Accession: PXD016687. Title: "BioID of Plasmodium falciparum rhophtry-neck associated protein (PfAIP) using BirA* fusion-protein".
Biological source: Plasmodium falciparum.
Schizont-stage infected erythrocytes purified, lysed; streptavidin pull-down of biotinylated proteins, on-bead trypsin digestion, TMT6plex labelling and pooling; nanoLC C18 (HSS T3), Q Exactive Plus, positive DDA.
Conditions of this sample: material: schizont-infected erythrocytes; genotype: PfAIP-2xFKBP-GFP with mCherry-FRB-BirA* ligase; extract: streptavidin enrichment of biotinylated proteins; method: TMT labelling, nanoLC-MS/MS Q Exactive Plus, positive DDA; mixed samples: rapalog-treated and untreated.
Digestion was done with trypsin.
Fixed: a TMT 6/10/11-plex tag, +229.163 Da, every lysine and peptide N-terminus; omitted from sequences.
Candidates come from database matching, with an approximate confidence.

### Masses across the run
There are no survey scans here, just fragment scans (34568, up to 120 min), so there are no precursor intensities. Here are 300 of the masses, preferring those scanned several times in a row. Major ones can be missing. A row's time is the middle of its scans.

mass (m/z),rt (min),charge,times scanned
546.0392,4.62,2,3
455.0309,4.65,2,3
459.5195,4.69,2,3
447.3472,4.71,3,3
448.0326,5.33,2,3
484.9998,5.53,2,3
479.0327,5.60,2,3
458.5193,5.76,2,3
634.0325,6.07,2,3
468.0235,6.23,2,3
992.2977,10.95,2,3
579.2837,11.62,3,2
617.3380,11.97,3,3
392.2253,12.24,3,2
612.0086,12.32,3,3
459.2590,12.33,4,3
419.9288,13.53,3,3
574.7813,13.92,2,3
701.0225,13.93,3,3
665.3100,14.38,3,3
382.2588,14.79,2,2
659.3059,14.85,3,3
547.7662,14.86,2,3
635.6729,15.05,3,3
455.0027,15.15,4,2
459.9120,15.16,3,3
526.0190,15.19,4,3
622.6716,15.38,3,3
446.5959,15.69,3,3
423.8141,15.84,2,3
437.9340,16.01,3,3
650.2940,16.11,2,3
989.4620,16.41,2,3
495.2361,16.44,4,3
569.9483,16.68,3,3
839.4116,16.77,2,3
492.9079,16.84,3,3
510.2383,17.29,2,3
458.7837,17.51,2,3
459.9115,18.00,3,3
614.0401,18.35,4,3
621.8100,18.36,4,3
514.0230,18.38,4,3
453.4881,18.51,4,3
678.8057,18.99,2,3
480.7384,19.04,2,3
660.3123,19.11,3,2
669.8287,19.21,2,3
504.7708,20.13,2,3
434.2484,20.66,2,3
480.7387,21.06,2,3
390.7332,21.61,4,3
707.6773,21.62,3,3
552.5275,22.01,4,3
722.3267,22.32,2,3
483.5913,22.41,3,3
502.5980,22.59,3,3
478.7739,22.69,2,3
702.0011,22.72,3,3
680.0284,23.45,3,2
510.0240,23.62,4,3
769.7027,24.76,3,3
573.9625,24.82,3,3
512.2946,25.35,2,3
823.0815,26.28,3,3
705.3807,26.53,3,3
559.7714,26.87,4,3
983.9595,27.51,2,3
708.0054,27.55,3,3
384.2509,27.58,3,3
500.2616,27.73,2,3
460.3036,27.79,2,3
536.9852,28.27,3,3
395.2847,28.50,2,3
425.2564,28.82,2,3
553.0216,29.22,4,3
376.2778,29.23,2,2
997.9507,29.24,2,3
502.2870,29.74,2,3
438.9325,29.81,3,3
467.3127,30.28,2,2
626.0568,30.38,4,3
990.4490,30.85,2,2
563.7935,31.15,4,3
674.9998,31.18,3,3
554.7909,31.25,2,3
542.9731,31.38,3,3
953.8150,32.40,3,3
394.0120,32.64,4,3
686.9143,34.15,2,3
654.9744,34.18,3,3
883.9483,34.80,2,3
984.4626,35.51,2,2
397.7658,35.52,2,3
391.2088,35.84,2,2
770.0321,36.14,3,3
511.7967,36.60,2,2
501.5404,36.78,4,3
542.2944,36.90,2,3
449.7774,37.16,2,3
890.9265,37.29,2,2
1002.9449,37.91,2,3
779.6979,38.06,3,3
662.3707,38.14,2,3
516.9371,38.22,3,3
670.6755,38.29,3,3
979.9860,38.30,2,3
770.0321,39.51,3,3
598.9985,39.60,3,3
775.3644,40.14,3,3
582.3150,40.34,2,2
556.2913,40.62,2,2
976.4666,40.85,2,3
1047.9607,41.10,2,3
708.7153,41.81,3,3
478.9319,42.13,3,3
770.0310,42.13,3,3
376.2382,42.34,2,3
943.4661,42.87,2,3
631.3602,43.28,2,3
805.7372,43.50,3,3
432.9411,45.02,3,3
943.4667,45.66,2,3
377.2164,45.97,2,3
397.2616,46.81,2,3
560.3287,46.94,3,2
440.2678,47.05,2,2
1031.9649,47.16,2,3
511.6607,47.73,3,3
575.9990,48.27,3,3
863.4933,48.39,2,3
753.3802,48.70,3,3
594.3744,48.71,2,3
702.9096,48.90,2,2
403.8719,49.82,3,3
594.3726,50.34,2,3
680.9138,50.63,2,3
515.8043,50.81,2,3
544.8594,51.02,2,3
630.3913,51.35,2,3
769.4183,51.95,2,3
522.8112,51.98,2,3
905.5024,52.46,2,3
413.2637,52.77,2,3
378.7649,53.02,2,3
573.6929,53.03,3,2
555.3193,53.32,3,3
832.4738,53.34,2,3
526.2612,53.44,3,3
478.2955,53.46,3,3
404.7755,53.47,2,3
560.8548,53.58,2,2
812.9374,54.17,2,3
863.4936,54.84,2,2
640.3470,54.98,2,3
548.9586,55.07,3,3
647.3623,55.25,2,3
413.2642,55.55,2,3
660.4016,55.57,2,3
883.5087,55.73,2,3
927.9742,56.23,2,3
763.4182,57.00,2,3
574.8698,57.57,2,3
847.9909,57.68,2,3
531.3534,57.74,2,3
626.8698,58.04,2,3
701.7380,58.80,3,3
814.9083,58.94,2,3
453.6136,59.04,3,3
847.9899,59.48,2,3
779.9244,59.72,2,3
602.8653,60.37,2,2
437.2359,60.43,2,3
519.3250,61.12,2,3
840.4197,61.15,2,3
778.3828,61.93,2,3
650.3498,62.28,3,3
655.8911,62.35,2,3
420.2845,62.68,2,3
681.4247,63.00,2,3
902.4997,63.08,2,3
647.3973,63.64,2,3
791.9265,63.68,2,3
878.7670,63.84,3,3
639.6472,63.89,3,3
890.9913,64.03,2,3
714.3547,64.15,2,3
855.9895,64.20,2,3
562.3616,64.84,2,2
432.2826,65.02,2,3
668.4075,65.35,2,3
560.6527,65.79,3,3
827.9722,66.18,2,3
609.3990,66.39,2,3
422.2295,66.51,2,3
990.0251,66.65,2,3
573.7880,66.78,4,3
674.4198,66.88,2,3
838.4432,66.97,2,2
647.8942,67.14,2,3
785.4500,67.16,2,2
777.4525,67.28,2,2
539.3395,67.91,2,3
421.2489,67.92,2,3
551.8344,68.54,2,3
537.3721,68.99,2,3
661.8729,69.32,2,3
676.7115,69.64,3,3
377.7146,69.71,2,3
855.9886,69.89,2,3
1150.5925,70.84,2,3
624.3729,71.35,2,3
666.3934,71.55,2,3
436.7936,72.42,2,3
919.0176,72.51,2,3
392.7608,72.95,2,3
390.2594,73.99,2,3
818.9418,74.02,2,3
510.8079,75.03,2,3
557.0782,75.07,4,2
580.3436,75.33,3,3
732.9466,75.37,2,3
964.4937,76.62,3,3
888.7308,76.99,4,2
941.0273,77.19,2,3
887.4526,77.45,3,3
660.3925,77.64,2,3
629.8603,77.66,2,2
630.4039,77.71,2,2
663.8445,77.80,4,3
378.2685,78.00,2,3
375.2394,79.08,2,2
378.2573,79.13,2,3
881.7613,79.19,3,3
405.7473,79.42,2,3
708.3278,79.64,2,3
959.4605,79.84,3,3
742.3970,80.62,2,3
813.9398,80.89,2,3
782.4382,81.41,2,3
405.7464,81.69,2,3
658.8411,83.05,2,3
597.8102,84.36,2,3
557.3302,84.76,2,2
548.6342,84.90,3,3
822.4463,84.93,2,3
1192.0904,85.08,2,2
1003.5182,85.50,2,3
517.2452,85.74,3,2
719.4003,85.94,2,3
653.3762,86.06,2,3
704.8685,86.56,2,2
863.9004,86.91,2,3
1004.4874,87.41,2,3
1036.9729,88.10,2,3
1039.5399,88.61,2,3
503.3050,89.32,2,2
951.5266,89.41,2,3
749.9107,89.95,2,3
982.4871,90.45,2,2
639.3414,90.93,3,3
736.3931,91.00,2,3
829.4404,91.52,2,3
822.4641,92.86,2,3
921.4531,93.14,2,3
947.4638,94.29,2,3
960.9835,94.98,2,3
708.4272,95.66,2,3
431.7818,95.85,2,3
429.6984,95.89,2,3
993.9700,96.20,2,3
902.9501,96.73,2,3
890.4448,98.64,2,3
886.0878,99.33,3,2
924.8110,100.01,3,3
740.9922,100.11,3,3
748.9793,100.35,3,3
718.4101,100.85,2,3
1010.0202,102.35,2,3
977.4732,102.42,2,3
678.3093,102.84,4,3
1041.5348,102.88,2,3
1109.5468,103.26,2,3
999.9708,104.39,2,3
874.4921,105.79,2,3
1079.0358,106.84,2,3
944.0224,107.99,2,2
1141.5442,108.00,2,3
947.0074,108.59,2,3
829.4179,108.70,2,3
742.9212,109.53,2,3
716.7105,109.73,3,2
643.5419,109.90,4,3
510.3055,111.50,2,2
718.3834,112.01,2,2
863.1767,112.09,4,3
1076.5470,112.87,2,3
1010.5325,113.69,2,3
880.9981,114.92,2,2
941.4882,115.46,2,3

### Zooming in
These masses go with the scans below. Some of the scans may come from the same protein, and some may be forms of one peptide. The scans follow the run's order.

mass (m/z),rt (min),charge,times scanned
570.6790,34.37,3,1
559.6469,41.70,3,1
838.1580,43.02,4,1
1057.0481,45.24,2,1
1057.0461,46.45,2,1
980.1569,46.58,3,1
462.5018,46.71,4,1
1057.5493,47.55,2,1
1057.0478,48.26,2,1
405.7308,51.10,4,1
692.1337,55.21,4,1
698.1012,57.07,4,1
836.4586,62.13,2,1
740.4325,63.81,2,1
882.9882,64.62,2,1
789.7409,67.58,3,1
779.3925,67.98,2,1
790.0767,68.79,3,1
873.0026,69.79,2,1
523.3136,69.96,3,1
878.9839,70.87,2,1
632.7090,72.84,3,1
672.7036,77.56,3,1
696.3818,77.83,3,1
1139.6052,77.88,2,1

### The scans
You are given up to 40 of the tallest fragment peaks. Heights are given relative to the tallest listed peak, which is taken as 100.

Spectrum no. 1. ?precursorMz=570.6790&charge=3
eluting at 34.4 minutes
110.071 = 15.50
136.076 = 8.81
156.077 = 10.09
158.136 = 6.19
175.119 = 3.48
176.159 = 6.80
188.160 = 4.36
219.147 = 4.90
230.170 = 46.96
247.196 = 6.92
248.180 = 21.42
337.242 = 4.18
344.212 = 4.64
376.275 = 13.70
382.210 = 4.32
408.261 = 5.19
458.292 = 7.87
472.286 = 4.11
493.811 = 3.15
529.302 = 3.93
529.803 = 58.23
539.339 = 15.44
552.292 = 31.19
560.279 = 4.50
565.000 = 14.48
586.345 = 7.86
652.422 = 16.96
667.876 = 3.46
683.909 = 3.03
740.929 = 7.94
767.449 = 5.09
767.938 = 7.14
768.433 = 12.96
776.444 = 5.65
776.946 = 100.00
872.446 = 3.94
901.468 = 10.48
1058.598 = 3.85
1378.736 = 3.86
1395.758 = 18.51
Identified fragments: y_1 +K = 376.28, y_2 +Y = 539.34, y_3 +I = 652.42, y_4 +D = 767.45, y_7(2+) +KNQ = 683.91, b_1 +N = 344.21, b_3(2+) +KN = 408.26, b_4(2+) +Q = 472.29, b_5 +D = 1058.60, b_5(2+) = 529.80, b_6(2+) +I = 586.35, b_7(2+) +Y = 667.88, p-NH3(3+) = 565.00, immonium Y = 136.08, whole tag = 230.17
Match: NKNQDIYK
How sure: 99%
Other contenders: none found

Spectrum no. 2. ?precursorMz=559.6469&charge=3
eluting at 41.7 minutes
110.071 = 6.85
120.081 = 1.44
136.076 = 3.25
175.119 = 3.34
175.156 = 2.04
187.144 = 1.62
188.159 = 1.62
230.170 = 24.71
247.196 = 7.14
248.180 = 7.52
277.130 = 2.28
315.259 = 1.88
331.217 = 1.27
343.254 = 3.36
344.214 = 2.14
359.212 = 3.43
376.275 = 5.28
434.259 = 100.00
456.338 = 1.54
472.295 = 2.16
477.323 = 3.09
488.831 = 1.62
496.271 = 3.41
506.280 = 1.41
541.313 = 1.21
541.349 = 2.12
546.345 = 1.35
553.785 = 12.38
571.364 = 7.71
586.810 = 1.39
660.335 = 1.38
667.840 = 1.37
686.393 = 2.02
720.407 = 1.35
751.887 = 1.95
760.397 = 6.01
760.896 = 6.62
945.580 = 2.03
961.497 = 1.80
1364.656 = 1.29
Identified fragments: y_1 +K = 376.28, y_2 +T = 477.32, y_4 +NE = 720.41, y_6(2+) +RD = 496.27, y_7(2+) +D = 553.79, y_9(2+) +LD = 667.84, b_1 +I = 343.25, b_2 +L = 456.34, b_3 +D = 571.36, b_4 +D = 686.39, a_1 = 315.26, whole tag = 230.17
Match: ILDDRDNETK
How sure: 95%
Other contenders: none found

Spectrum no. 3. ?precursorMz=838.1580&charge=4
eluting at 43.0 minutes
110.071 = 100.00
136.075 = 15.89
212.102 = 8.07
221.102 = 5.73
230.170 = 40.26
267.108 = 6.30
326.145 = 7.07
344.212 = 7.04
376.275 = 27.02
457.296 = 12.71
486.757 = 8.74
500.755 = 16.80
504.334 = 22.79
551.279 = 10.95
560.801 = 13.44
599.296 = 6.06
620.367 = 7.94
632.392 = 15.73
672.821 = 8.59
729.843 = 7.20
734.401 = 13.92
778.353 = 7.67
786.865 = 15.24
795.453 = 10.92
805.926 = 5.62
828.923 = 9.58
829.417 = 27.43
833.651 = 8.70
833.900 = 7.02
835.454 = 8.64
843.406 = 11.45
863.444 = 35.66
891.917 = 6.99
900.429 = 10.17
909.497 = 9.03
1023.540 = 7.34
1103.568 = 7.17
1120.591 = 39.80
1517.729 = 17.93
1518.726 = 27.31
Identified fragments: y_1 +K = 376.28, y_2 +Q = 504.33, y_3 +Q = 632.39, y_4 +Y = 795.45, y_5 +N = 909.50, y_6 +N = 1023.54, y_7 +P = 1120.59, y_7(2+) = 560.80, b_1 +N = 344.21, b_2 +I = 457.30, b_4 +YN = 734.40, b_5 +E = 863.44, b_6(2+) +H = 500.76, b_7(2+) +T = 551.28, b_9(2+) +NE = 672.82, b_10(2+) +N = 729.84, b_11(2+) +N = 786.87, b_12(2+) +I = 843.41, b_13(2+) +N = 900.43, y_7-NH3 = 1103.57, b_8-H2O(2+) = 599.30, b_11-NH3(2+) = 778.35, b_13-NH3(2+) = 891.92, a_5 = 835.45, p-NH3(4+) = 833.65, int(PN) = 212.10, int(EH) = 267.11, int(PNN) = 326.15, immonium H = 110.07, immonium Y = 136.08, whole tag = 230.17, p-NH3(4+) 13C = 833.90
Match: NIYNEHTNENNINYEHPNNYQQK isolated at M+1
How sure: 98%
Other contenders: none found

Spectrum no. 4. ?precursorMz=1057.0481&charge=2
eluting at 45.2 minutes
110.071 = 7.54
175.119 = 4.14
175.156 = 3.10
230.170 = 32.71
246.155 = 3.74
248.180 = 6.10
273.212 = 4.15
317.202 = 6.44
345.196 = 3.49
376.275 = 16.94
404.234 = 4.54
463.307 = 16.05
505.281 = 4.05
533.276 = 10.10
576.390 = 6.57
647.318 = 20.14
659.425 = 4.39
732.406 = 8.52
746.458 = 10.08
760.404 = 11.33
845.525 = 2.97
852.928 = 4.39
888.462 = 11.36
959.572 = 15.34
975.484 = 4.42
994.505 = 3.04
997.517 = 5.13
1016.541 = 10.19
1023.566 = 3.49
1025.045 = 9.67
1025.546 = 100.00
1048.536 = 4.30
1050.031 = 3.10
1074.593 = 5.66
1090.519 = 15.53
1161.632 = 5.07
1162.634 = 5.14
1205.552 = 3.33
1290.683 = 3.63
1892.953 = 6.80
Identified fragments: y_1 +K = 376.28, y_2 +S = 463.31, y_3 +I = 576.39, y_7 = 1023.57, b_1 +S = 317.20, b_2 +S = 404.23, b_3 +E = 533.28, b_4 +N = 647.32, b_5 +I = 760.40, b_6 +Q = 888.46, b_7 +S = 975.48, b_8 +N(deam) = 1090.52, y_4-CH4SO = 659.43, y_5-CH4SO = 746.46, y_6-CH4SO = 845.53, y_7-CH4SO = 959.57, y_8-CH4SO = 1074.59, y_9-CH4SO = 1161.63, a_3 = 505.28, a_5 = 732.41, p-CH4SO(2+) = 1025.05, p-NH3(2+) = 1048.54, whole tag = 230.17, y_9-CH4SO 13C = 1162.63
Match: SSENIQSN(deam)NVSM(ox)ISK
How sure: 98%
Other contenders: none found

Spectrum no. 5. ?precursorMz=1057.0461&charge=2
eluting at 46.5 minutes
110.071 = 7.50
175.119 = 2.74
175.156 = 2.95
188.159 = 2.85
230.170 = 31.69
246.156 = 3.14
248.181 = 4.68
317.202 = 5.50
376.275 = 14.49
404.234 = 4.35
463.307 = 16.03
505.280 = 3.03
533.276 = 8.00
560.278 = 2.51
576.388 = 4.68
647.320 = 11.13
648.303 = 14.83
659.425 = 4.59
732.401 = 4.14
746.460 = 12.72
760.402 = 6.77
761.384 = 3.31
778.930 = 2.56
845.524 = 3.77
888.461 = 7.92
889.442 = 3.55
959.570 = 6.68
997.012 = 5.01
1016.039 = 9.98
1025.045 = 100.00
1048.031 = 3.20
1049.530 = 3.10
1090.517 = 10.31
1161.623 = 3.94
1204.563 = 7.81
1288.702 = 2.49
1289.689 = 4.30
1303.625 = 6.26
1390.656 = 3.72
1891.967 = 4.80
Identified fragments: y_1 +K = 376.28, y_2 +S = 463.31, y_3 +I = 576.39, b_1 +S = 317.20, b_2 +S = 404.23, b_3 +E = 533.28, b_4 +N = 647.32, b_5 +I = 760.40, b_6 +Q = 888.46, b_8 +SN(deam) = 1090.52, b_9 +N = 1204.56, b_10 +V = 1303.63, b_11 +S = 1390.66, y_4-CH4SO = 659.43, y_5-CH4SO = 746.46, y_6-CH4SO = 845.52, y_7-CH4SO = 959.57, y_9-CH4SO = 1161.62, y_10-CH4SO = 1289.69, a_3 = 505.28, p-CH4SO(2+) = 1025.05, p-H2O(2+) = 1048.03, whole tag = 230.17
Match: SSENIQSN(deam)NVSM(ox)ISK
How sure: 45%
Other contenders: SSEN(deam)IQSNNVSM(ox)ISK, probability 30%; SSENIQ(deam)SNNVSM(ox)ISK, probability 20%
Positional isomers that this scan does not fully resolve.

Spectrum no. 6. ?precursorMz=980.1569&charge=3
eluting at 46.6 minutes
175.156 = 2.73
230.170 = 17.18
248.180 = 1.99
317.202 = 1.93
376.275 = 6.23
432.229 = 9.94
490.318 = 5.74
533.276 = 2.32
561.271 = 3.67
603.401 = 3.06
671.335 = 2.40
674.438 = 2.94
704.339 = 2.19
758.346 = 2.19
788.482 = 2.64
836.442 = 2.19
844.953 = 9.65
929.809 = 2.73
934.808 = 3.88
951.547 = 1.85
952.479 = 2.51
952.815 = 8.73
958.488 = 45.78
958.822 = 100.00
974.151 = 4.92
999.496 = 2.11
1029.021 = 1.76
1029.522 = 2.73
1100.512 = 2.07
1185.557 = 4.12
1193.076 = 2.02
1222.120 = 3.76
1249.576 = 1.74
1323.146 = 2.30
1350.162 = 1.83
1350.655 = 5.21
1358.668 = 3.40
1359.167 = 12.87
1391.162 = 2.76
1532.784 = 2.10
Identified fragments: y_1 +K = 376.28, y_2 +N = 490.32, y_3 +L = 603.40, y_4 +A = 674.44, y_5 +N = 788.48, y_6 +Y = 951.55, y_12(2+) = 844.95, b_1 +S = 317.20, b_2 +D = 432.23, b_3 +E = 561.27, y_12-NH3(2+) = 836.44, b_5-CH4SO = 758.35, b_7-CH4SO = 999.50, b_9-CH4SO = 1185.56, a_3 = 533.28, p-CH4SO(3+) = 958.49, p-NH3(3+) = 974.15, whole tag = 230.17, p-CH4SO(3+) 13C = 958.82
Match: SDEM(ox)NLQADRPNQQNYNALNK isolated at M+1
How sure: 90%
Other contenders: SDEM(ox)N(deam)LQADRPNQQNYNALNK, probability 5%
The extra dalton could be deamidation or an isotope peak.

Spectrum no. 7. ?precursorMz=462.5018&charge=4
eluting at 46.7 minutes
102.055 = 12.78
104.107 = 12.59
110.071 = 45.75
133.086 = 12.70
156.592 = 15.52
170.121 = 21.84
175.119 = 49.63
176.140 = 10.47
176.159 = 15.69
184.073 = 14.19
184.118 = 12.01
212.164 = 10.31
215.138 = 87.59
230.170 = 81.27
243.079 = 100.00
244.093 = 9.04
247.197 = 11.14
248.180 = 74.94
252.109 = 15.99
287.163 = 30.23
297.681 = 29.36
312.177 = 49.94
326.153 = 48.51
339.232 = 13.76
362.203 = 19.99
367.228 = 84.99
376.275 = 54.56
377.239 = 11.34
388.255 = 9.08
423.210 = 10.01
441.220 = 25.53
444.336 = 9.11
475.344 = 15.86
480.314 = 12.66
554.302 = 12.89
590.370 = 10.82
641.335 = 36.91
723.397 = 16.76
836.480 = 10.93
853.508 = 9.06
Identified fragments: y_1 +K = 376.28, b_1 +H = 367.23, b_1(2+) = 184.12, b_2 +L = 480.31, b_3(2+) +N = 297.68, a_1 = 339.23, immonium H = 110.07, whole tag = 230.17
Match: HLNTSDNVNNMK isolated at M+2
How sure: 25%
Other contenders: HLNELETIIYESR isolated at M+1, probability 15%
More than one peptide fits the precursor and some of the fragments.

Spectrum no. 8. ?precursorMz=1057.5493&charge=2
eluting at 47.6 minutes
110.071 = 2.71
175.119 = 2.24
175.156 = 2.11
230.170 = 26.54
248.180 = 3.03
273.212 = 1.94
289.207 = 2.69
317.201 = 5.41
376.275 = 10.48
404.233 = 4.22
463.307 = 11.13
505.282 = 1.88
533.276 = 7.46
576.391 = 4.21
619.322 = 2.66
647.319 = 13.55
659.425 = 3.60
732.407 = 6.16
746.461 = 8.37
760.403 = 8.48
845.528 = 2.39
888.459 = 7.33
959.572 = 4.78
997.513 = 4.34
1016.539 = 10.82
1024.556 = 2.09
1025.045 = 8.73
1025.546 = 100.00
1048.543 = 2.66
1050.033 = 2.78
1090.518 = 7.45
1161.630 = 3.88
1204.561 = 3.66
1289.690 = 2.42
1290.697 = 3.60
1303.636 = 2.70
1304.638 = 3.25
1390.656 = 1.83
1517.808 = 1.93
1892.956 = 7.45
Identified fragments: y_1 +K = 376.28, y_2 +S = 463.31, y_3 +I = 576.39, b_1 +S = 317.20, b_2 +S = 404.23, b_3 +E = 533.28, b_4 +N = 647.32, b_5 +I = 760.40, b_6 +Q = 888.46, b_8 +SN(deam) = 1090.52, b_9 +N = 1204.56, b_10 +V = 1303.64, b_11 +S = 1390.66, y_4-CH4SO = 659.43, y_5-CH4SO = 746.46, y_6-CH4SO = 845.53, y_7-CH4SO = 959.57, y_9-CH4SO = 1161.63, y_10-CH4SO = 1289.69, a_1 = 289.21, a_3 = 505.28, a_4 = 619.32, a_5 = 732.41, p-CH4SO(2+) = 1025.05, whole tag = 230.17, p-CH4SO(2+) 13C = 1025.55, y_10-CH4SO 13C = 1290.70, b_10 13C = 1304.64
Match: SSENIQSN(deam)NVSM(ox)ISK isolated at M+1
How sure: 55%
Other contenders: SSENIQSNN(deam)VSM(ox)ISK isolated at M+1, probability 35%

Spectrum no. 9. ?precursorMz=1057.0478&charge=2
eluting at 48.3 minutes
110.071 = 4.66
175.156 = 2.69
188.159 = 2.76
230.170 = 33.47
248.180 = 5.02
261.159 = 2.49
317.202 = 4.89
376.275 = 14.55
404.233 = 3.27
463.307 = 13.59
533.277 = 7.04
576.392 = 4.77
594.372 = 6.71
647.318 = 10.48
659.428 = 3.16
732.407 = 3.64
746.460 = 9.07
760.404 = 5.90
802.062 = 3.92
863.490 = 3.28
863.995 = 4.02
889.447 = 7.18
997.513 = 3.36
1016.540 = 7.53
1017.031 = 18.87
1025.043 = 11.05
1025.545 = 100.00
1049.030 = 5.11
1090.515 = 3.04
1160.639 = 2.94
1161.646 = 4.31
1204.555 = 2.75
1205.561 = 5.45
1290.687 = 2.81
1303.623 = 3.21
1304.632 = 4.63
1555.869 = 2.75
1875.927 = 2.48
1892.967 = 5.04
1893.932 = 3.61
Same precursor as scan 4, but 3 min later. A modification may sit on another residue here, which would move the fragments between the two sites. Recurring here: that scan's b_2, b_3, b_4, b_5, b_8, y_1, y_2 and y_3.
Identified fragments: y_1 +K = 376.28, y_2 +S = 463.31, y_3 +I = 576.39, b_1 +S = 317.20, b_2 +S = 404.23, b_3 +E = 533.28, b_4 +N = 647.32, b_5 +I = 760.40, b_6 +Q(deam) = 889.45, b_8 +SN = 1090.52, b_9 +N = 1204.56, b_10 +V = 1303.62, y_4-CH4SO = 659.43, y_5-CH4SO = 746.46, y_9-CH4SO = 1160.64, a_5 = 732.41, p-CH4SO(2+) = 1025.04, whole tag = 230.17, b_10 13C = 1304.63
Match: SSENIQ(deam)SNNVSM(ox)ISK
How sure: 98%
Other contenders: none found

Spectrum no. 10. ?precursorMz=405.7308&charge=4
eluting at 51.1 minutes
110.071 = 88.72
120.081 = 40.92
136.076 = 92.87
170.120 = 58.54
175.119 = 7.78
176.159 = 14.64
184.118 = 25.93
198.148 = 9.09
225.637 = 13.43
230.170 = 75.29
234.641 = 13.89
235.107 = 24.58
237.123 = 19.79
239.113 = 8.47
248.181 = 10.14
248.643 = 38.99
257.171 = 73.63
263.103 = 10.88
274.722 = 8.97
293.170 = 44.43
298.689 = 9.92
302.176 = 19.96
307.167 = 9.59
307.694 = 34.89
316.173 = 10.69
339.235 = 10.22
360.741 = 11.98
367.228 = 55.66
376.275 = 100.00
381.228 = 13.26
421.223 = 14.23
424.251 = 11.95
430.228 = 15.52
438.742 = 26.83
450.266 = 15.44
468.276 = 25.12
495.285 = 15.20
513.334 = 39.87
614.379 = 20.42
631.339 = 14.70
Identified fragments: y_1 +K = 376.28, y_2 +H = 513.33, y_2(2+) = 257.17, y_3 +T = 614.38, y_3(2+) = 307.69, y_4(2+) +F = 381.23, y_5(2+) +N(deam) = 438.74, y_6(2+) +L = 495.29, b_1 +H = 367.23, b_1(2+) = 184.12, b_2 +T = 468.28, b_2(2+) = 234.64, b_3 +Y = 631.34, b_3(2+) = 316.17, b_5(2+) +LN(deam) = 430.23, y_3-H2O(2+) = 298.69, b_2-H2O = 450.27, b_2-H2O(2+) = 225.64, b_3-H2O(2+) = 307.17, b_5-H2O(2+) = 421.22, a_1 = 339.24, int(N(deam)F-CO) = 235.11, int(TH) = 239.11, int(N(deam)F) = 263.10, immonium H = 110.07, immonium F = 120.08, immonium Y = 136.08, whole tag = 230.17
Match: HTYLN(deam)FTHK
How sure: 99%
Other contenders: none found

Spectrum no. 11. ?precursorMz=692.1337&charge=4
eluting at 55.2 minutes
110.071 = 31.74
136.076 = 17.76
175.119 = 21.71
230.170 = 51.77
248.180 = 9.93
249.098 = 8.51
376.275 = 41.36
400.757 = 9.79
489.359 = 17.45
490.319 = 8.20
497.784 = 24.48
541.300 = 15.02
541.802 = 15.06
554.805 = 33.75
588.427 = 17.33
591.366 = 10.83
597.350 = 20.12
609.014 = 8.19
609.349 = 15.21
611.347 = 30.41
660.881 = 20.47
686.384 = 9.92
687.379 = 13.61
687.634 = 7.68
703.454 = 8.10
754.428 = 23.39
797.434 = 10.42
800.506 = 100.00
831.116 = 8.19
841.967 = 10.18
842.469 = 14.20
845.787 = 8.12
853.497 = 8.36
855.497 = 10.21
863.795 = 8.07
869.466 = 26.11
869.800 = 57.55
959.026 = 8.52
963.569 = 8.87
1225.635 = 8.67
Identified fragments: y_1 +R = 175.12, y_14(2+) = 841.97, b_5(2+) = 541.30, b_10(3+) = 609.01, p-NH3(4+) = 687.38, immonium Y = 136.08, whole tag = 230.17, b_5(2+) 13C = 541.80, b_10(3+) 13C = 609.35, p-NH3(4+) 13C = 687.63, y_14(2+) 13C = 842.47
Match: SYEKDGTKVEISYGSGTVR isolated at M+2
How sure: 35%
Other contenders: RMWSTMTPLRQFGLLSTELIR, probability 10%
More than one peptide fits the precursor and some of the fragments.

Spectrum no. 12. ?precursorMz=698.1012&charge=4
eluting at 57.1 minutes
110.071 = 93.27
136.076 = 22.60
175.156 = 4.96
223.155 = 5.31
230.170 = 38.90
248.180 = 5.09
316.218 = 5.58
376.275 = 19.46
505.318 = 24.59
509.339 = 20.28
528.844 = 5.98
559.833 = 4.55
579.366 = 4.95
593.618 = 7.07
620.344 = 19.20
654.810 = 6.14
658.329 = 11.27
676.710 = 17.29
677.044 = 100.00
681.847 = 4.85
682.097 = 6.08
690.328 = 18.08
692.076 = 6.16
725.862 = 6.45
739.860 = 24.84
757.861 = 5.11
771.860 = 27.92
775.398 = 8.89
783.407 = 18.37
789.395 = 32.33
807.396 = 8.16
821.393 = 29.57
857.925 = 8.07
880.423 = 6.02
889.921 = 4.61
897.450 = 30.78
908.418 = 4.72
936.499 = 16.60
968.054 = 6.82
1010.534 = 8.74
Identified fragments: y_1 +K = 376.28, y_2 +E = 505.32, y_3 +D = 620.34, y_4 +Y = 783.41, y_5 +N = 897.45, y_6 +I = 1010.53, b_7(2+) = 654.81, b_8(2+) +A = 690.33, b_9(2+) +Y = 771.86, b_10(2+) +V = 821.39, b_11(2+) +H = 889.92, b_11(3+) = 593.62, y_5-NH3 = 880.42, a_1 = 316.22, p-CH4SO(4+) = 681.85, immonium H = 110.07, immonium Y = 136.08, whole tag = 230.17, p-CH4SO(4+) 13C = 682.10
Match: NM(ox)DDDDKAYVHINYDEK isolated at M+1
How sure: 99%
Other contenders: none found

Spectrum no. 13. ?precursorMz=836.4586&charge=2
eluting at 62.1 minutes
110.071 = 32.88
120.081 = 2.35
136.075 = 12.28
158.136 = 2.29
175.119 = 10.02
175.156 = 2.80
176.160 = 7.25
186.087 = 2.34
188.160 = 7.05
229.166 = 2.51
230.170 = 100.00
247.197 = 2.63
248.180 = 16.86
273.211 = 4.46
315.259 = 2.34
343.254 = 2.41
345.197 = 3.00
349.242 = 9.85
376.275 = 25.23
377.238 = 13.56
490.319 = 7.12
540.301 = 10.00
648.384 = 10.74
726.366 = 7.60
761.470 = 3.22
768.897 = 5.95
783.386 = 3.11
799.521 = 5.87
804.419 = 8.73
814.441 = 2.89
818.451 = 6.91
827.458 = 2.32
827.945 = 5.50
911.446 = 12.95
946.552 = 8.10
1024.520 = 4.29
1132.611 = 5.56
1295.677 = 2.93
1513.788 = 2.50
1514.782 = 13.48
Identified fragments: y_1 +K = 376.28, y_2 +N = 490.32, y_4 +GT = 648.38, y_5 +I = 761.47, y_7 +GQ = 946.55, y_9 +GE = 1132.61, y_10 +Y = 1295.68, b_1 +F = 377.24, b_2 +Y = 540.30, b_4 +GE = 726.37, b_5 +G = 783.39, b_6 +Q = 911.45, b_7 +I = 1024.52, a_1 = 349.24, p-H2O(2+) = 827.46, p-NH3(2+) = 827.95, immonium F = 120.08, immonium Y = 136.08, whole tag = 230.17
Match: FYGEGQIGTNK
How sure: 99%
Other contenders: none found

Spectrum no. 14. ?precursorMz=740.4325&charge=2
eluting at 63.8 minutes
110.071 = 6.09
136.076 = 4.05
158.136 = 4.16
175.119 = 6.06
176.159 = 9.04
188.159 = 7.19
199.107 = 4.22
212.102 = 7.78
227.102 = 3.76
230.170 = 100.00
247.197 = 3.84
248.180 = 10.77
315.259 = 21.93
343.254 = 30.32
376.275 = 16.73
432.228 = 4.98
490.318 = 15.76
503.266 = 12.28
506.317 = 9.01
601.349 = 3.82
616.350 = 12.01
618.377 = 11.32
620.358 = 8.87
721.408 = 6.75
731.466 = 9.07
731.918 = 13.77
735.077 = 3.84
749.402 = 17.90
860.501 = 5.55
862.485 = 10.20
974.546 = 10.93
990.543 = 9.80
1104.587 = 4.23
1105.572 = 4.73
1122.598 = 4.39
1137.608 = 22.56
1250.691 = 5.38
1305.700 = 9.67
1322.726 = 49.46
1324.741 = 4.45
Identified fragments: y_1 +K = 376.28, y_2 +N = 490.32, y_3 +Q = 618.38, y_4 +L = 731.47, y_5 +E = 860.50, y_6 +N = 974.55, y_7 +Y = 1137.61, b_1 +I = 343.25, b_2 +Y = 506.32, b_3 +N = 620.36, b_4 +E = 749.40, b_5 +L = 862.49, b_6 +Q = 990.54, b_7 +N = 1104.59, y_3-NH3 = 601.35, a_1 = 315.26, a_4 = 721.41, p-NH3(2+) = 731.92, immonium Y = 136.08, whole tag = 230.17
Match: IYNELQNK
How sure: 99%
Other contenders: none found

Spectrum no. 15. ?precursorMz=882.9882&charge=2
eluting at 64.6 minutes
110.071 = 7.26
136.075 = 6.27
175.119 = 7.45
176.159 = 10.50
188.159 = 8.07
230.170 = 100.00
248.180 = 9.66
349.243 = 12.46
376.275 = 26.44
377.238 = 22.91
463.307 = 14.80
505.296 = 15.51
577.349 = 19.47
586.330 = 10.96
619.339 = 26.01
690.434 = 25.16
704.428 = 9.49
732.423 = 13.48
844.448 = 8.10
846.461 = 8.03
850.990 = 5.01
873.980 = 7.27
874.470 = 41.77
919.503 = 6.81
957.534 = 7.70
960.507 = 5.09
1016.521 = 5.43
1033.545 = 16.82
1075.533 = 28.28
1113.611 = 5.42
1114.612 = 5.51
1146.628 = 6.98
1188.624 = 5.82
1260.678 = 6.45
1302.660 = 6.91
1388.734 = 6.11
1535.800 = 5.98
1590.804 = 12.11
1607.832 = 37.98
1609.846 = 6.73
Identified fragments: y_1 +K = 376.28, y_2 +S = 463.31, y_3 +N = 577.35, y_4 +I = 690.43, y_6 +ND = 919.50, y_7 +N = 1033.55, y_8 +I = 1146.63, y_9 +N = 1260.68, y_10 +Q = 1388.73, b_1 +F = 377.24, b_2 +Q = 505.30, b_3 +N = 619.34, b_4 +I = 732.42, b_5 +N = 846.46, b_6 +N = 960.51, b_7 +D = 1075.53, b_8 +I = 1188.62, b_9 +N = 1302.66, y_7-NH3 = 1016.52, a_1 = 349.24, a_4 = 704.43, p-H2O(2+) = 873.98, p-NH3(2+) = 874.47, whole tag = 230.17
Match: FQNINNDINSK
How sure: 99%
Other contenders: none found

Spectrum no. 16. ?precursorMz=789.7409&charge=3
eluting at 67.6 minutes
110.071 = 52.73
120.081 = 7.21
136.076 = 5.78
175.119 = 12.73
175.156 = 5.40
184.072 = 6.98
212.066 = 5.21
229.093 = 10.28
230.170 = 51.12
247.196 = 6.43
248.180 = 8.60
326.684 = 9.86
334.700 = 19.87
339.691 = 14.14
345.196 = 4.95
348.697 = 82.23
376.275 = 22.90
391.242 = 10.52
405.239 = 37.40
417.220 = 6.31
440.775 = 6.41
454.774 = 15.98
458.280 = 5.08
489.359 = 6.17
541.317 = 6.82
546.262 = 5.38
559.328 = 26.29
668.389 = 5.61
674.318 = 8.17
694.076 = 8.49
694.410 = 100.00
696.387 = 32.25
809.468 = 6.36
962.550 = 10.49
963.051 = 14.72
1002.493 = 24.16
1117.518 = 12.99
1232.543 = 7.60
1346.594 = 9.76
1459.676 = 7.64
Identified fragments: y_1 +R = 175.12, y_3 +QN = 417.22, y_4 +E = 546.26, y_5 +Q = 674.32, y_8 +NTL = 1002.49, y_9 +N(deam) = 1117.52, y_10 +D = 1232.54, y_11 +N = 1346.59, y_12 +I = 1459.68, b_1 +D = 345.20, b_2 +I = 458.28, b_3 +T = 559.33, b_4 +H = 696.39, b_4(2+) = 348.70, b_5 +I = 809.47, b_5(2+) = 405.24, b_6(2+) +V = 454.77, b_3-H2O = 541.32, b_4-H2O(2+) = 339.69, a_4 = 668.39, immonium H = 110.07, whole tag = 230.17
Match: DITHIVINDN(deam)NTLQEQNR
How sure: 98%
Other contenders: none found

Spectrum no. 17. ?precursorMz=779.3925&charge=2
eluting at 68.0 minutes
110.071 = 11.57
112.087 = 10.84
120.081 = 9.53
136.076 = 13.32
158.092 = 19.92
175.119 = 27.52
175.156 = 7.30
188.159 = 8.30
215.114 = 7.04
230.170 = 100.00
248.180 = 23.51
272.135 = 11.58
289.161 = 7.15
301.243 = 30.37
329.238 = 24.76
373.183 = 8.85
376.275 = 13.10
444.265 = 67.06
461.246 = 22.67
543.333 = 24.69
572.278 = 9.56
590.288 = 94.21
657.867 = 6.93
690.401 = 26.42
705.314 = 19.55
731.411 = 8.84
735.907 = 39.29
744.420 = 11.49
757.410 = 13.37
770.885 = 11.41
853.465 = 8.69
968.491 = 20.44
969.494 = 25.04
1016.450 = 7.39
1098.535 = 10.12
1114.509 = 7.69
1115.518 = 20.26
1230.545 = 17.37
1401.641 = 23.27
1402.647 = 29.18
Identified fragments: y_1 +R = 175.12, y_3 +GG = 289.16, y_5 +AT = 461.25, y_6 +E = 590.29, y_7 +N(deam) = 705.31, y_10 +VFY = 1114.51, b_1 +V = 329.24, b_2 +D = 444.27, b_3 +V = 543.33, b_4 +F = 690.40, b_5 +Y = 853.47, b_6 +N(deam) = 968.49, y_1-NH3 = 158.09, y_2-NH3 = 215.11, y_3-NH3 = 272.14, y_4-NH3 = 373.18, y_6-H2O = 572.28, a_1 = 301.24, immonium R-NH3 = 112.09, immonium F = 120.08, immonium Y = 136.08, whole tag = 230.17, b_6 13C = 969.49
Match: VDVFYN(deam)EATGGR
How sure: 99%
Other contenders: none found

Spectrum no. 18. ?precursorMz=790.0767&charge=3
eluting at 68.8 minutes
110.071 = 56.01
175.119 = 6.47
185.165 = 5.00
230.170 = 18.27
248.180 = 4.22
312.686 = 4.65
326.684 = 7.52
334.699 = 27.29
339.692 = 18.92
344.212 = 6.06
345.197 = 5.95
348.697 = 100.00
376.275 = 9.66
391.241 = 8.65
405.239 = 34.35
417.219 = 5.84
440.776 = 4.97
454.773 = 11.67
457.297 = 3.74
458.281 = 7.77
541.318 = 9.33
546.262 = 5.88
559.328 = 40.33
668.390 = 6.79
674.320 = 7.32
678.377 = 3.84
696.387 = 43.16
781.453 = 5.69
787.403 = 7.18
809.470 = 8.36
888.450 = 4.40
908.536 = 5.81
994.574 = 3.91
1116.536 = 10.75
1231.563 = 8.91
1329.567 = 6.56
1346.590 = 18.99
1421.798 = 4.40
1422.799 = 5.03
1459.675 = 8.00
Identified fragments: y_1 +R = 175.12, y_3 +QN = 417.22, y_4 +E = 546.26, y_5 +Q = 674.32, y_6 +L = 787.40, y_7 +T = 888.45, y_9 +NN = 1116.54, y_10 +D = 1231.56, y_11 +N(deam) = 1346.59, y_12 +I = 1459.68, b_1 +D = 345.20, b_2 +I = 458.28, b_3 +T = 559.33, b_4 +H = 696.39, b_4(2+) = 348.70, b_5 +I = 809.47, b_5(2+) = 405.24, b_6 +V = 908.54, b_6(2+) = 454.77, y_11-NH3 = 1329.57, b_3-H2O = 541.32, b_4-H2O = 678.38, b_4-H2O(2+) = 339.69, a_4 = 668.39, immonium H = 110.07, whole tag = 230.17
Match: DITHIVIN(deam)DNNTLQEQNR isolated at M+1
How sure: 90%
Other contenders: none found

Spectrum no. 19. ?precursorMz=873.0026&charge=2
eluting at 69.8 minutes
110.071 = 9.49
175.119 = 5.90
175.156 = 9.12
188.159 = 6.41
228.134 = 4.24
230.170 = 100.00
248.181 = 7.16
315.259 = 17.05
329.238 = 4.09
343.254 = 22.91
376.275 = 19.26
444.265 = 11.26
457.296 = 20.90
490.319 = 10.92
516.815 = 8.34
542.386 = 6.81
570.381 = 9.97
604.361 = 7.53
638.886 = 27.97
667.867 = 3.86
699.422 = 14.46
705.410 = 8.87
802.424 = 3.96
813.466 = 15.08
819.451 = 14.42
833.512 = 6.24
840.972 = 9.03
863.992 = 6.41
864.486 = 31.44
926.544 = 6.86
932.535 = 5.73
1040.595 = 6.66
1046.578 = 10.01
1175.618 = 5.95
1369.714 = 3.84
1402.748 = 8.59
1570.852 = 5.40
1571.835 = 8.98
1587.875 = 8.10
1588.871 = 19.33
Identified fragments: y_1 +K = 376.28, y_2 +N = 490.32, y_3 +N = 604.36, y_4 +T = 705.41, y_5 +N = 819.45, y_6 +I = 932.54, y_7 +N = 1046.58, y_8 +E = 1175.62, y_10 +NL = 1402.75, b_1 +I = 343.25, b_2 +N = 457.30, b_3 +L = 570.38, b_4 +E = 699.42, b_5 +N = 813.47, b_6 +I = 926.54, b_7 +N = 1040.60, b_10 +TNN = 1369.71, y_5-NH3 = 802.42, a_1 = 315.26, a_3 = 542.39, p-H2O(2+) = 863.99, p-NH3(2+) = 864.49, int(NL) = 228.13, whole tag = 230.17
Match: INLENINTNNK
How sure: 99%
Other contenders: none found

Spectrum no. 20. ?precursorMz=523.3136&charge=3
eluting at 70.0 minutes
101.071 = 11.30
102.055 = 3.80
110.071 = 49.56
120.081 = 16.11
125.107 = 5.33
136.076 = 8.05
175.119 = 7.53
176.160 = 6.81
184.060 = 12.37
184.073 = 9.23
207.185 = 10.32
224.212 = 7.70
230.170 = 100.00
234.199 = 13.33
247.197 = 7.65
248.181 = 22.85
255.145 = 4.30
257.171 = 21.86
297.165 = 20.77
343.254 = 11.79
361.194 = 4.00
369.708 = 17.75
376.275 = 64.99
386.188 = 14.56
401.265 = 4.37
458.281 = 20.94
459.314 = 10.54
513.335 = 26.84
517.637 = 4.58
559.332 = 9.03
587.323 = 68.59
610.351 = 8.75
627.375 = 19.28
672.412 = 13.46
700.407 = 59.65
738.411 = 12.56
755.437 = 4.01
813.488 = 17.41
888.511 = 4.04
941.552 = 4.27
Identified fragments: y_1 +K = 376.28, y_2 +H = 513.34, y_2(2+) = 257.17, y_3 +N = 627.38, y_4 +Q = 755.44, b_1 +L = 343.25, b_2 +N(deam) = 458.28, b_3 +E = 587.32, b_4 +I = 700.41, b_5 +I = 813.49, b_6 +Q = 941.55, y_3-NH3 = 610.35, y_4-NH3 = 738.41, y_4-NH3(2+) = 369.71, a_3 = 559.33, a_4 = 672.41, p-NH3(3+) = 517.64, immonium Q = 101.07, immonium E = 102.06, immonium H = 110.07, whole tag = 230.17
Match: LN(deam)EIIQNHK
How sure: 99%
Other contenders: none found

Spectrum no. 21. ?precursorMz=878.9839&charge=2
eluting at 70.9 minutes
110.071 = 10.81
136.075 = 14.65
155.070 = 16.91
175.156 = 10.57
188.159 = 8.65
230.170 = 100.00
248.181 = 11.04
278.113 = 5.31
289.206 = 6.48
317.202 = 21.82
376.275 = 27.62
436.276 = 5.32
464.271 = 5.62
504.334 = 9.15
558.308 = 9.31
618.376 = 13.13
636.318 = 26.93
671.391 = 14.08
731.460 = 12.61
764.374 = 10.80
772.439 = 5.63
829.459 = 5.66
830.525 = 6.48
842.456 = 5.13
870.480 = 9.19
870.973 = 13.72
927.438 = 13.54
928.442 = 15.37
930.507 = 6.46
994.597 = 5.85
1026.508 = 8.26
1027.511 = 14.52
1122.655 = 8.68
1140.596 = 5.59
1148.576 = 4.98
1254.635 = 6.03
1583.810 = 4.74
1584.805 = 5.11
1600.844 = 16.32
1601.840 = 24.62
Identified fragments: y_1 +K = 376.28, y_2 +Q = 504.33, y_3 +N = 618.38, y_4 +L = 731.46, y_5 +V = 830.53, b_1 +S = 317.20, b_2 +F = 464.27, b_4 +GD = 636.32, b_5 +Q = 764.37, b_6 +Y = 927.44, b_7 +V = 1026.51, a_1 = 289.21, a_2 = 436.28, immonium Y = 136.08, whole tag = 230.17, b_6 13C = 928.44
Match: SFGDQYVLNQK
How sure: 99%
Other contenders: none found

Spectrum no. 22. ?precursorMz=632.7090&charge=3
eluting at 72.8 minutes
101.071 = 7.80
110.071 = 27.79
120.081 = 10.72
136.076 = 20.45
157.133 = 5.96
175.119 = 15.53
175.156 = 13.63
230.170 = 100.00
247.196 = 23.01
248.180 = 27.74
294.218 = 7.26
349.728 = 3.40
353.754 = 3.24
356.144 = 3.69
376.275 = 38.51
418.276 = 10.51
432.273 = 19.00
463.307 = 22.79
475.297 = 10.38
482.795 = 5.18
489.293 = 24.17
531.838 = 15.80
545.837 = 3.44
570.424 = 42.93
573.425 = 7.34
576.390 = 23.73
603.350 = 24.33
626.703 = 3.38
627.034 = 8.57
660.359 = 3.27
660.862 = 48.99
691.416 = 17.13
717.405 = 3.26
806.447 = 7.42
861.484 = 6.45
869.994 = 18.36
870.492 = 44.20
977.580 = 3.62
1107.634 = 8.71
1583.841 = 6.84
Identified fragments: y_1 +K = 376.28, y_2 +S = 463.31, y_3 +L = 576.39, y_4 +D = 691.42, y_5 +N(deam) = 806.45, b_1(2+) +K = 294.22, b_3(2+) +FE = 432.27, b_4 +N = 977.58, b_4(2+) = 489.29, b_5(2+) +L = 545.84, b_6(2+) +N(deam) = 603.35, b_7(2+) +D = 660.86, b_8(2+) +L = 717.41, p-H2O(3+) = 626.70, p-NH3(3+) = 627.03, immonium F = 120.08, whole tag = 230.17
Match: KFENLN(deam)DLSK
How sure: 99%
Other contenders: none found

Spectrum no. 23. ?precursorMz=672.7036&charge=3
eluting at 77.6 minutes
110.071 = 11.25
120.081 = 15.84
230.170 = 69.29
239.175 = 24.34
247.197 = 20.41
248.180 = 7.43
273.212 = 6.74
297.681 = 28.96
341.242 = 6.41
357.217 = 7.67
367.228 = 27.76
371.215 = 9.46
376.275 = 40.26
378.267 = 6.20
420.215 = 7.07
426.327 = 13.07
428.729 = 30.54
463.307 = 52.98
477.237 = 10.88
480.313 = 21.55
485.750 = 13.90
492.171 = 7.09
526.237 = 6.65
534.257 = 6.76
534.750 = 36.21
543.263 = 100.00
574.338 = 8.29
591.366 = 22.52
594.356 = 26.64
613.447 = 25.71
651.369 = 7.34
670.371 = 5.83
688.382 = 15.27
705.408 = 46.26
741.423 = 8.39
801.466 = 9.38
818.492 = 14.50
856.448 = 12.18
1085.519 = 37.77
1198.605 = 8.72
Identified fragments: y_1 +K = 376.28, y_2 +S = 463.31, y_3 +Q = 591.37, y_4 +N = 705.41, y_5 +L = 818.49, b_1 +H = 367.23, b_2 +L = 480.31, b_3 +N = 594.36, b_3(2+) = 297.68, b_4 +F = 741.42, b_4(2+) = 371.22, b_5 +D = 856.45, b_5(2+) = 428.73, b_6(2+) +N = 485.75, b_7 +D = 1085.52, b_7(2+) = 543.26, b_8 +L = 1198.61, y_3-NH3 = 574.34, y_4-NH3 = 688.38, y_5-NH3 = 801.47, b_5-NH3(2+) = 420.22, b_6-NH3(2+) = 477.24, b_7-H2O(2+) = 534.26, b_7-NH3(2+) = 534.75, int(FDND) = 492.17, immonium H = 110.07, immonium F = 120.08, whole tag = 230.17
Match: HLNFDNDLLNQSK
How sure: 99%
Other contenders: none found

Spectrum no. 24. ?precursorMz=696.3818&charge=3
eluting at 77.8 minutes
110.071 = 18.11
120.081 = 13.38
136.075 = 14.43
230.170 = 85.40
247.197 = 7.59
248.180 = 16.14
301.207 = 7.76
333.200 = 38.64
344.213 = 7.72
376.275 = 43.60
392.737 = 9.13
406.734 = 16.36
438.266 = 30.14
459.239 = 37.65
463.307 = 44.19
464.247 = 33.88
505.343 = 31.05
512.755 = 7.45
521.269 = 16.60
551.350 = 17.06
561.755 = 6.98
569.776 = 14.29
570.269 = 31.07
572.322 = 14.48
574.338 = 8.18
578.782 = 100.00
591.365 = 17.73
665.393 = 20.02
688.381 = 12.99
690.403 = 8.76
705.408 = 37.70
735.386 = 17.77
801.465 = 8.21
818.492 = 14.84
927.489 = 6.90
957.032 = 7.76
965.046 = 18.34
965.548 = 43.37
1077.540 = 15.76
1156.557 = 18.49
Compared with scan 23, this peptide measures about 71.03 Da heavier. The peaks in common include that scan's y_1, y_2, y_3, y_4 and y_5. Shifted by that mass, divided by the ion's charge: that scan's b_1 to 438.27 (b_2 here), b_2 to 551.35 (b_3 here), b_3 to 665.39 (b_4 here), b_3(2+) to 333.20 (b_4(2+) here), b_4(2+) to 406.73 (b_5(2+) here).
Identified fragments: y_1 +K = 376.28, y_2 +S = 463.31, y_3 +Q = 591.37, y_4 +N = 705.41, y_5 +L = 818.49, b_1 +A = 301.21, b_2 +H = 438.27, b_3 +L = 551.35, b_4 +N = 665.39, b_4(2+) = 333.20, b_5(2+) +F = 406.73, b_6 +D = 927.49, b_6(2+) = 464.25, b_7(2+) +N = 521.27, b_8 +D = 1156.56, b_8(2+) = 578.78, y_3-NH3 = 574.34, y_4-NH3 = 688.38, y_5-NH3 = 801.47, b_7-NH3(2+) = 512.76, b_8-H2O(2+) = 569.78, b_8-NH3(2+) = 570.27, immonium H = 110.07, immonium F = 120.08, whole tag = 230.17
Match: AHLNFDNDLLNQSK
How sure: 99%
Other contenders: none found

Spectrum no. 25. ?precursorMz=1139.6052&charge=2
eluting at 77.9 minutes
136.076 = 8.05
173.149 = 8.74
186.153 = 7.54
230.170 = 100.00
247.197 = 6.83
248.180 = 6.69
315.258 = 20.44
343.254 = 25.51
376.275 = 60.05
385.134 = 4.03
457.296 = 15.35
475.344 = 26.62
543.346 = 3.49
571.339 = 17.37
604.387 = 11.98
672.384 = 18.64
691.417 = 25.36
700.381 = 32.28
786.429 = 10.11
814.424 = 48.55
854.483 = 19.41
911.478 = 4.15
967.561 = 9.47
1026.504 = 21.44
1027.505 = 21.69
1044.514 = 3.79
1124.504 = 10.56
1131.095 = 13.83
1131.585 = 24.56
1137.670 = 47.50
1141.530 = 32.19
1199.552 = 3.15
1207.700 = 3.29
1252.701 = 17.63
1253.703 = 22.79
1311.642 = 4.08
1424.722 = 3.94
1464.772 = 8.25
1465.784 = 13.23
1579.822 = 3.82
Identified fragments: y_1 +K = 376.28, y_2 +V = 475.34, y_3 +E = 604.39, y_4 +S = 691.42, y_5 +Y = 854.48, y_6 +I = 967.56, y_8 +GI = 1137.67, y_9 +N(deam) = 1252.70, y_11 +PD = 1464.77, b_1 +L = 343.25, b_2 +N = 457.30, b_3 +N = 571.34, b_4 +E = 700.38, b_5 +N = 814.42, b_6 +P = 911.48, b_7 +D = 1026.50, b_8 +N(deam) = 1141.53, b_10 +GI = 1311.64, b_11 +I = 1424.72, b_8-NH3 = 1124.50, a_1 = 315.26, a_3 = 543.35, a_4 = 672.38, a_5 = 786.43, p-NH3(2+) = 1131.10, int(PDN(deam)G) = 385.13, immonium Y = 136.08, whole tag = 230.17, b_7 13C = 1027.51, y_9 13C = 1253.70, y_11 13C = 1465.78
Match: LNNENPDN(deam)GIIYSEVK
How sure: 99%
Other contenders: none found

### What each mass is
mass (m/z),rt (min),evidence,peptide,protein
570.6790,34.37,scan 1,NKNQDIYK,rh4
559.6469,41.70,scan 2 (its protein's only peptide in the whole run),ILDDRDNETK,Uncharacterized protein (Q8IKX9) (rests on one peptide)
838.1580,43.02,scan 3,NIYNEHTNENNINYEHPNNYQQK isolated at M+1,rh4
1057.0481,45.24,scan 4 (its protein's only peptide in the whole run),SSENIQSN(deam)NVSM(ox)ISK,Nucleoside transporter 4 (Q8I2A8) (rests on one peptide)
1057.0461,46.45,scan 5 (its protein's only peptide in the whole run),SSENIQSN(deam)NVSM(ox)ISK (site uncertain),Nucleoside transporter 4 (Q8I2A8) (rests on one peptide)
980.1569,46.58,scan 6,SDEM(ox)NLQADRPNQQNYNALNK isolated at M+1,J domain-containing protein (Q8IHU4)
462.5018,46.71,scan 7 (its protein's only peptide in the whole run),HLNTSDNVNNMK isolated at M+2 (only a guess),"PF3D7_0210200, if the peptide is right (rests on one peptide)"
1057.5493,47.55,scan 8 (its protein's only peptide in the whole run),SSENIQSN(deam)NVSM(ox)ISK isolated at M+1 (uncertain),Nucleoside transporter 4 (Q8I2A8) (rests on one peptide)
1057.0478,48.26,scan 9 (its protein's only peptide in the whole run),SSENIQ(deam)SNNVSM(ox)ISK,Nucleoside transporter 4 (Q8I2A8) (rests on one peptide)
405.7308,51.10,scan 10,HTYLN(deam)FTHK,rh4
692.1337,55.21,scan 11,SYEKDGTKVEISYGSGTVR isolated at M+2 (only a guess),"PMIV, if the peptide is right"
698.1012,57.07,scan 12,NM(ox)DDDDKAYVHINYDEK isolated at M+1,J domain-containing protein (Q8IHU4)
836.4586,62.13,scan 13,FYGEGQIGTNK,PMIV
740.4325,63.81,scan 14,IYNELQNK,rh4
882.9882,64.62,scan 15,FQNINNDINSK,rh4
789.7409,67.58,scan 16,DITHIVINDN(deam)NTLQEQNR,rh4
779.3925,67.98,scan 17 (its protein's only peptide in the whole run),VDVFYN(deam)EATGGR,Tubulin beta chain (P14140) (or a close relative) (rests on one peptide)
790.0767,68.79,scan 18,DITHIVIN(deam)DNNTLQEQNR isolated at M+1,rh4
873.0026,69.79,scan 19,INLENINTNNK,J domain-containing protein (Q8IHU4)
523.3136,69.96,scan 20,LN(deam)EIIQNHK,rh4
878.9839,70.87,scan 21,SFGDQYVLNQK,PKG
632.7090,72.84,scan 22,KFENLN(deam)DLSK,J domain-containing protein (Q8IHU4)
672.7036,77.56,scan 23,HLNFDNDLLNQSK,"Protein phosphatase PPM8, putative (Q8II13)"
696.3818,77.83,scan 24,AHLNFDNDLLNQSK,"Protein phosphatase PPM8, putative (Q8II13)"
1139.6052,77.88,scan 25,LNNENPDN(deam)GIIYSEVK,Uncharacterized protein (C0H4E0)

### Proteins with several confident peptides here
- Scans 1, 3, 10, 14, 15, 16, 18 and 20: 7 peptides of Reticulocyte binding protein homolog 4 (rh4, Q8MWH2). These scans cover residues 90-97, 537-545, 658-666, 1228-1253, 1291-1301 and 1529-1551 of its 1716 residues.
- Scans 6, 12, 19 and 22: 4 peptides of J domain-containing protein (PF3D7_1142100, Q8IHU4). These scans cover residues 423-439, 687-697, 773-782 and 1764-1784 of its 2738 residues.
- Scans 23 and 24: 2 peptides of Protein phosphatase PPM8, putative (PF3D7_1135100, Q8II13). These scans cover residues 431-444 of its 689 residues.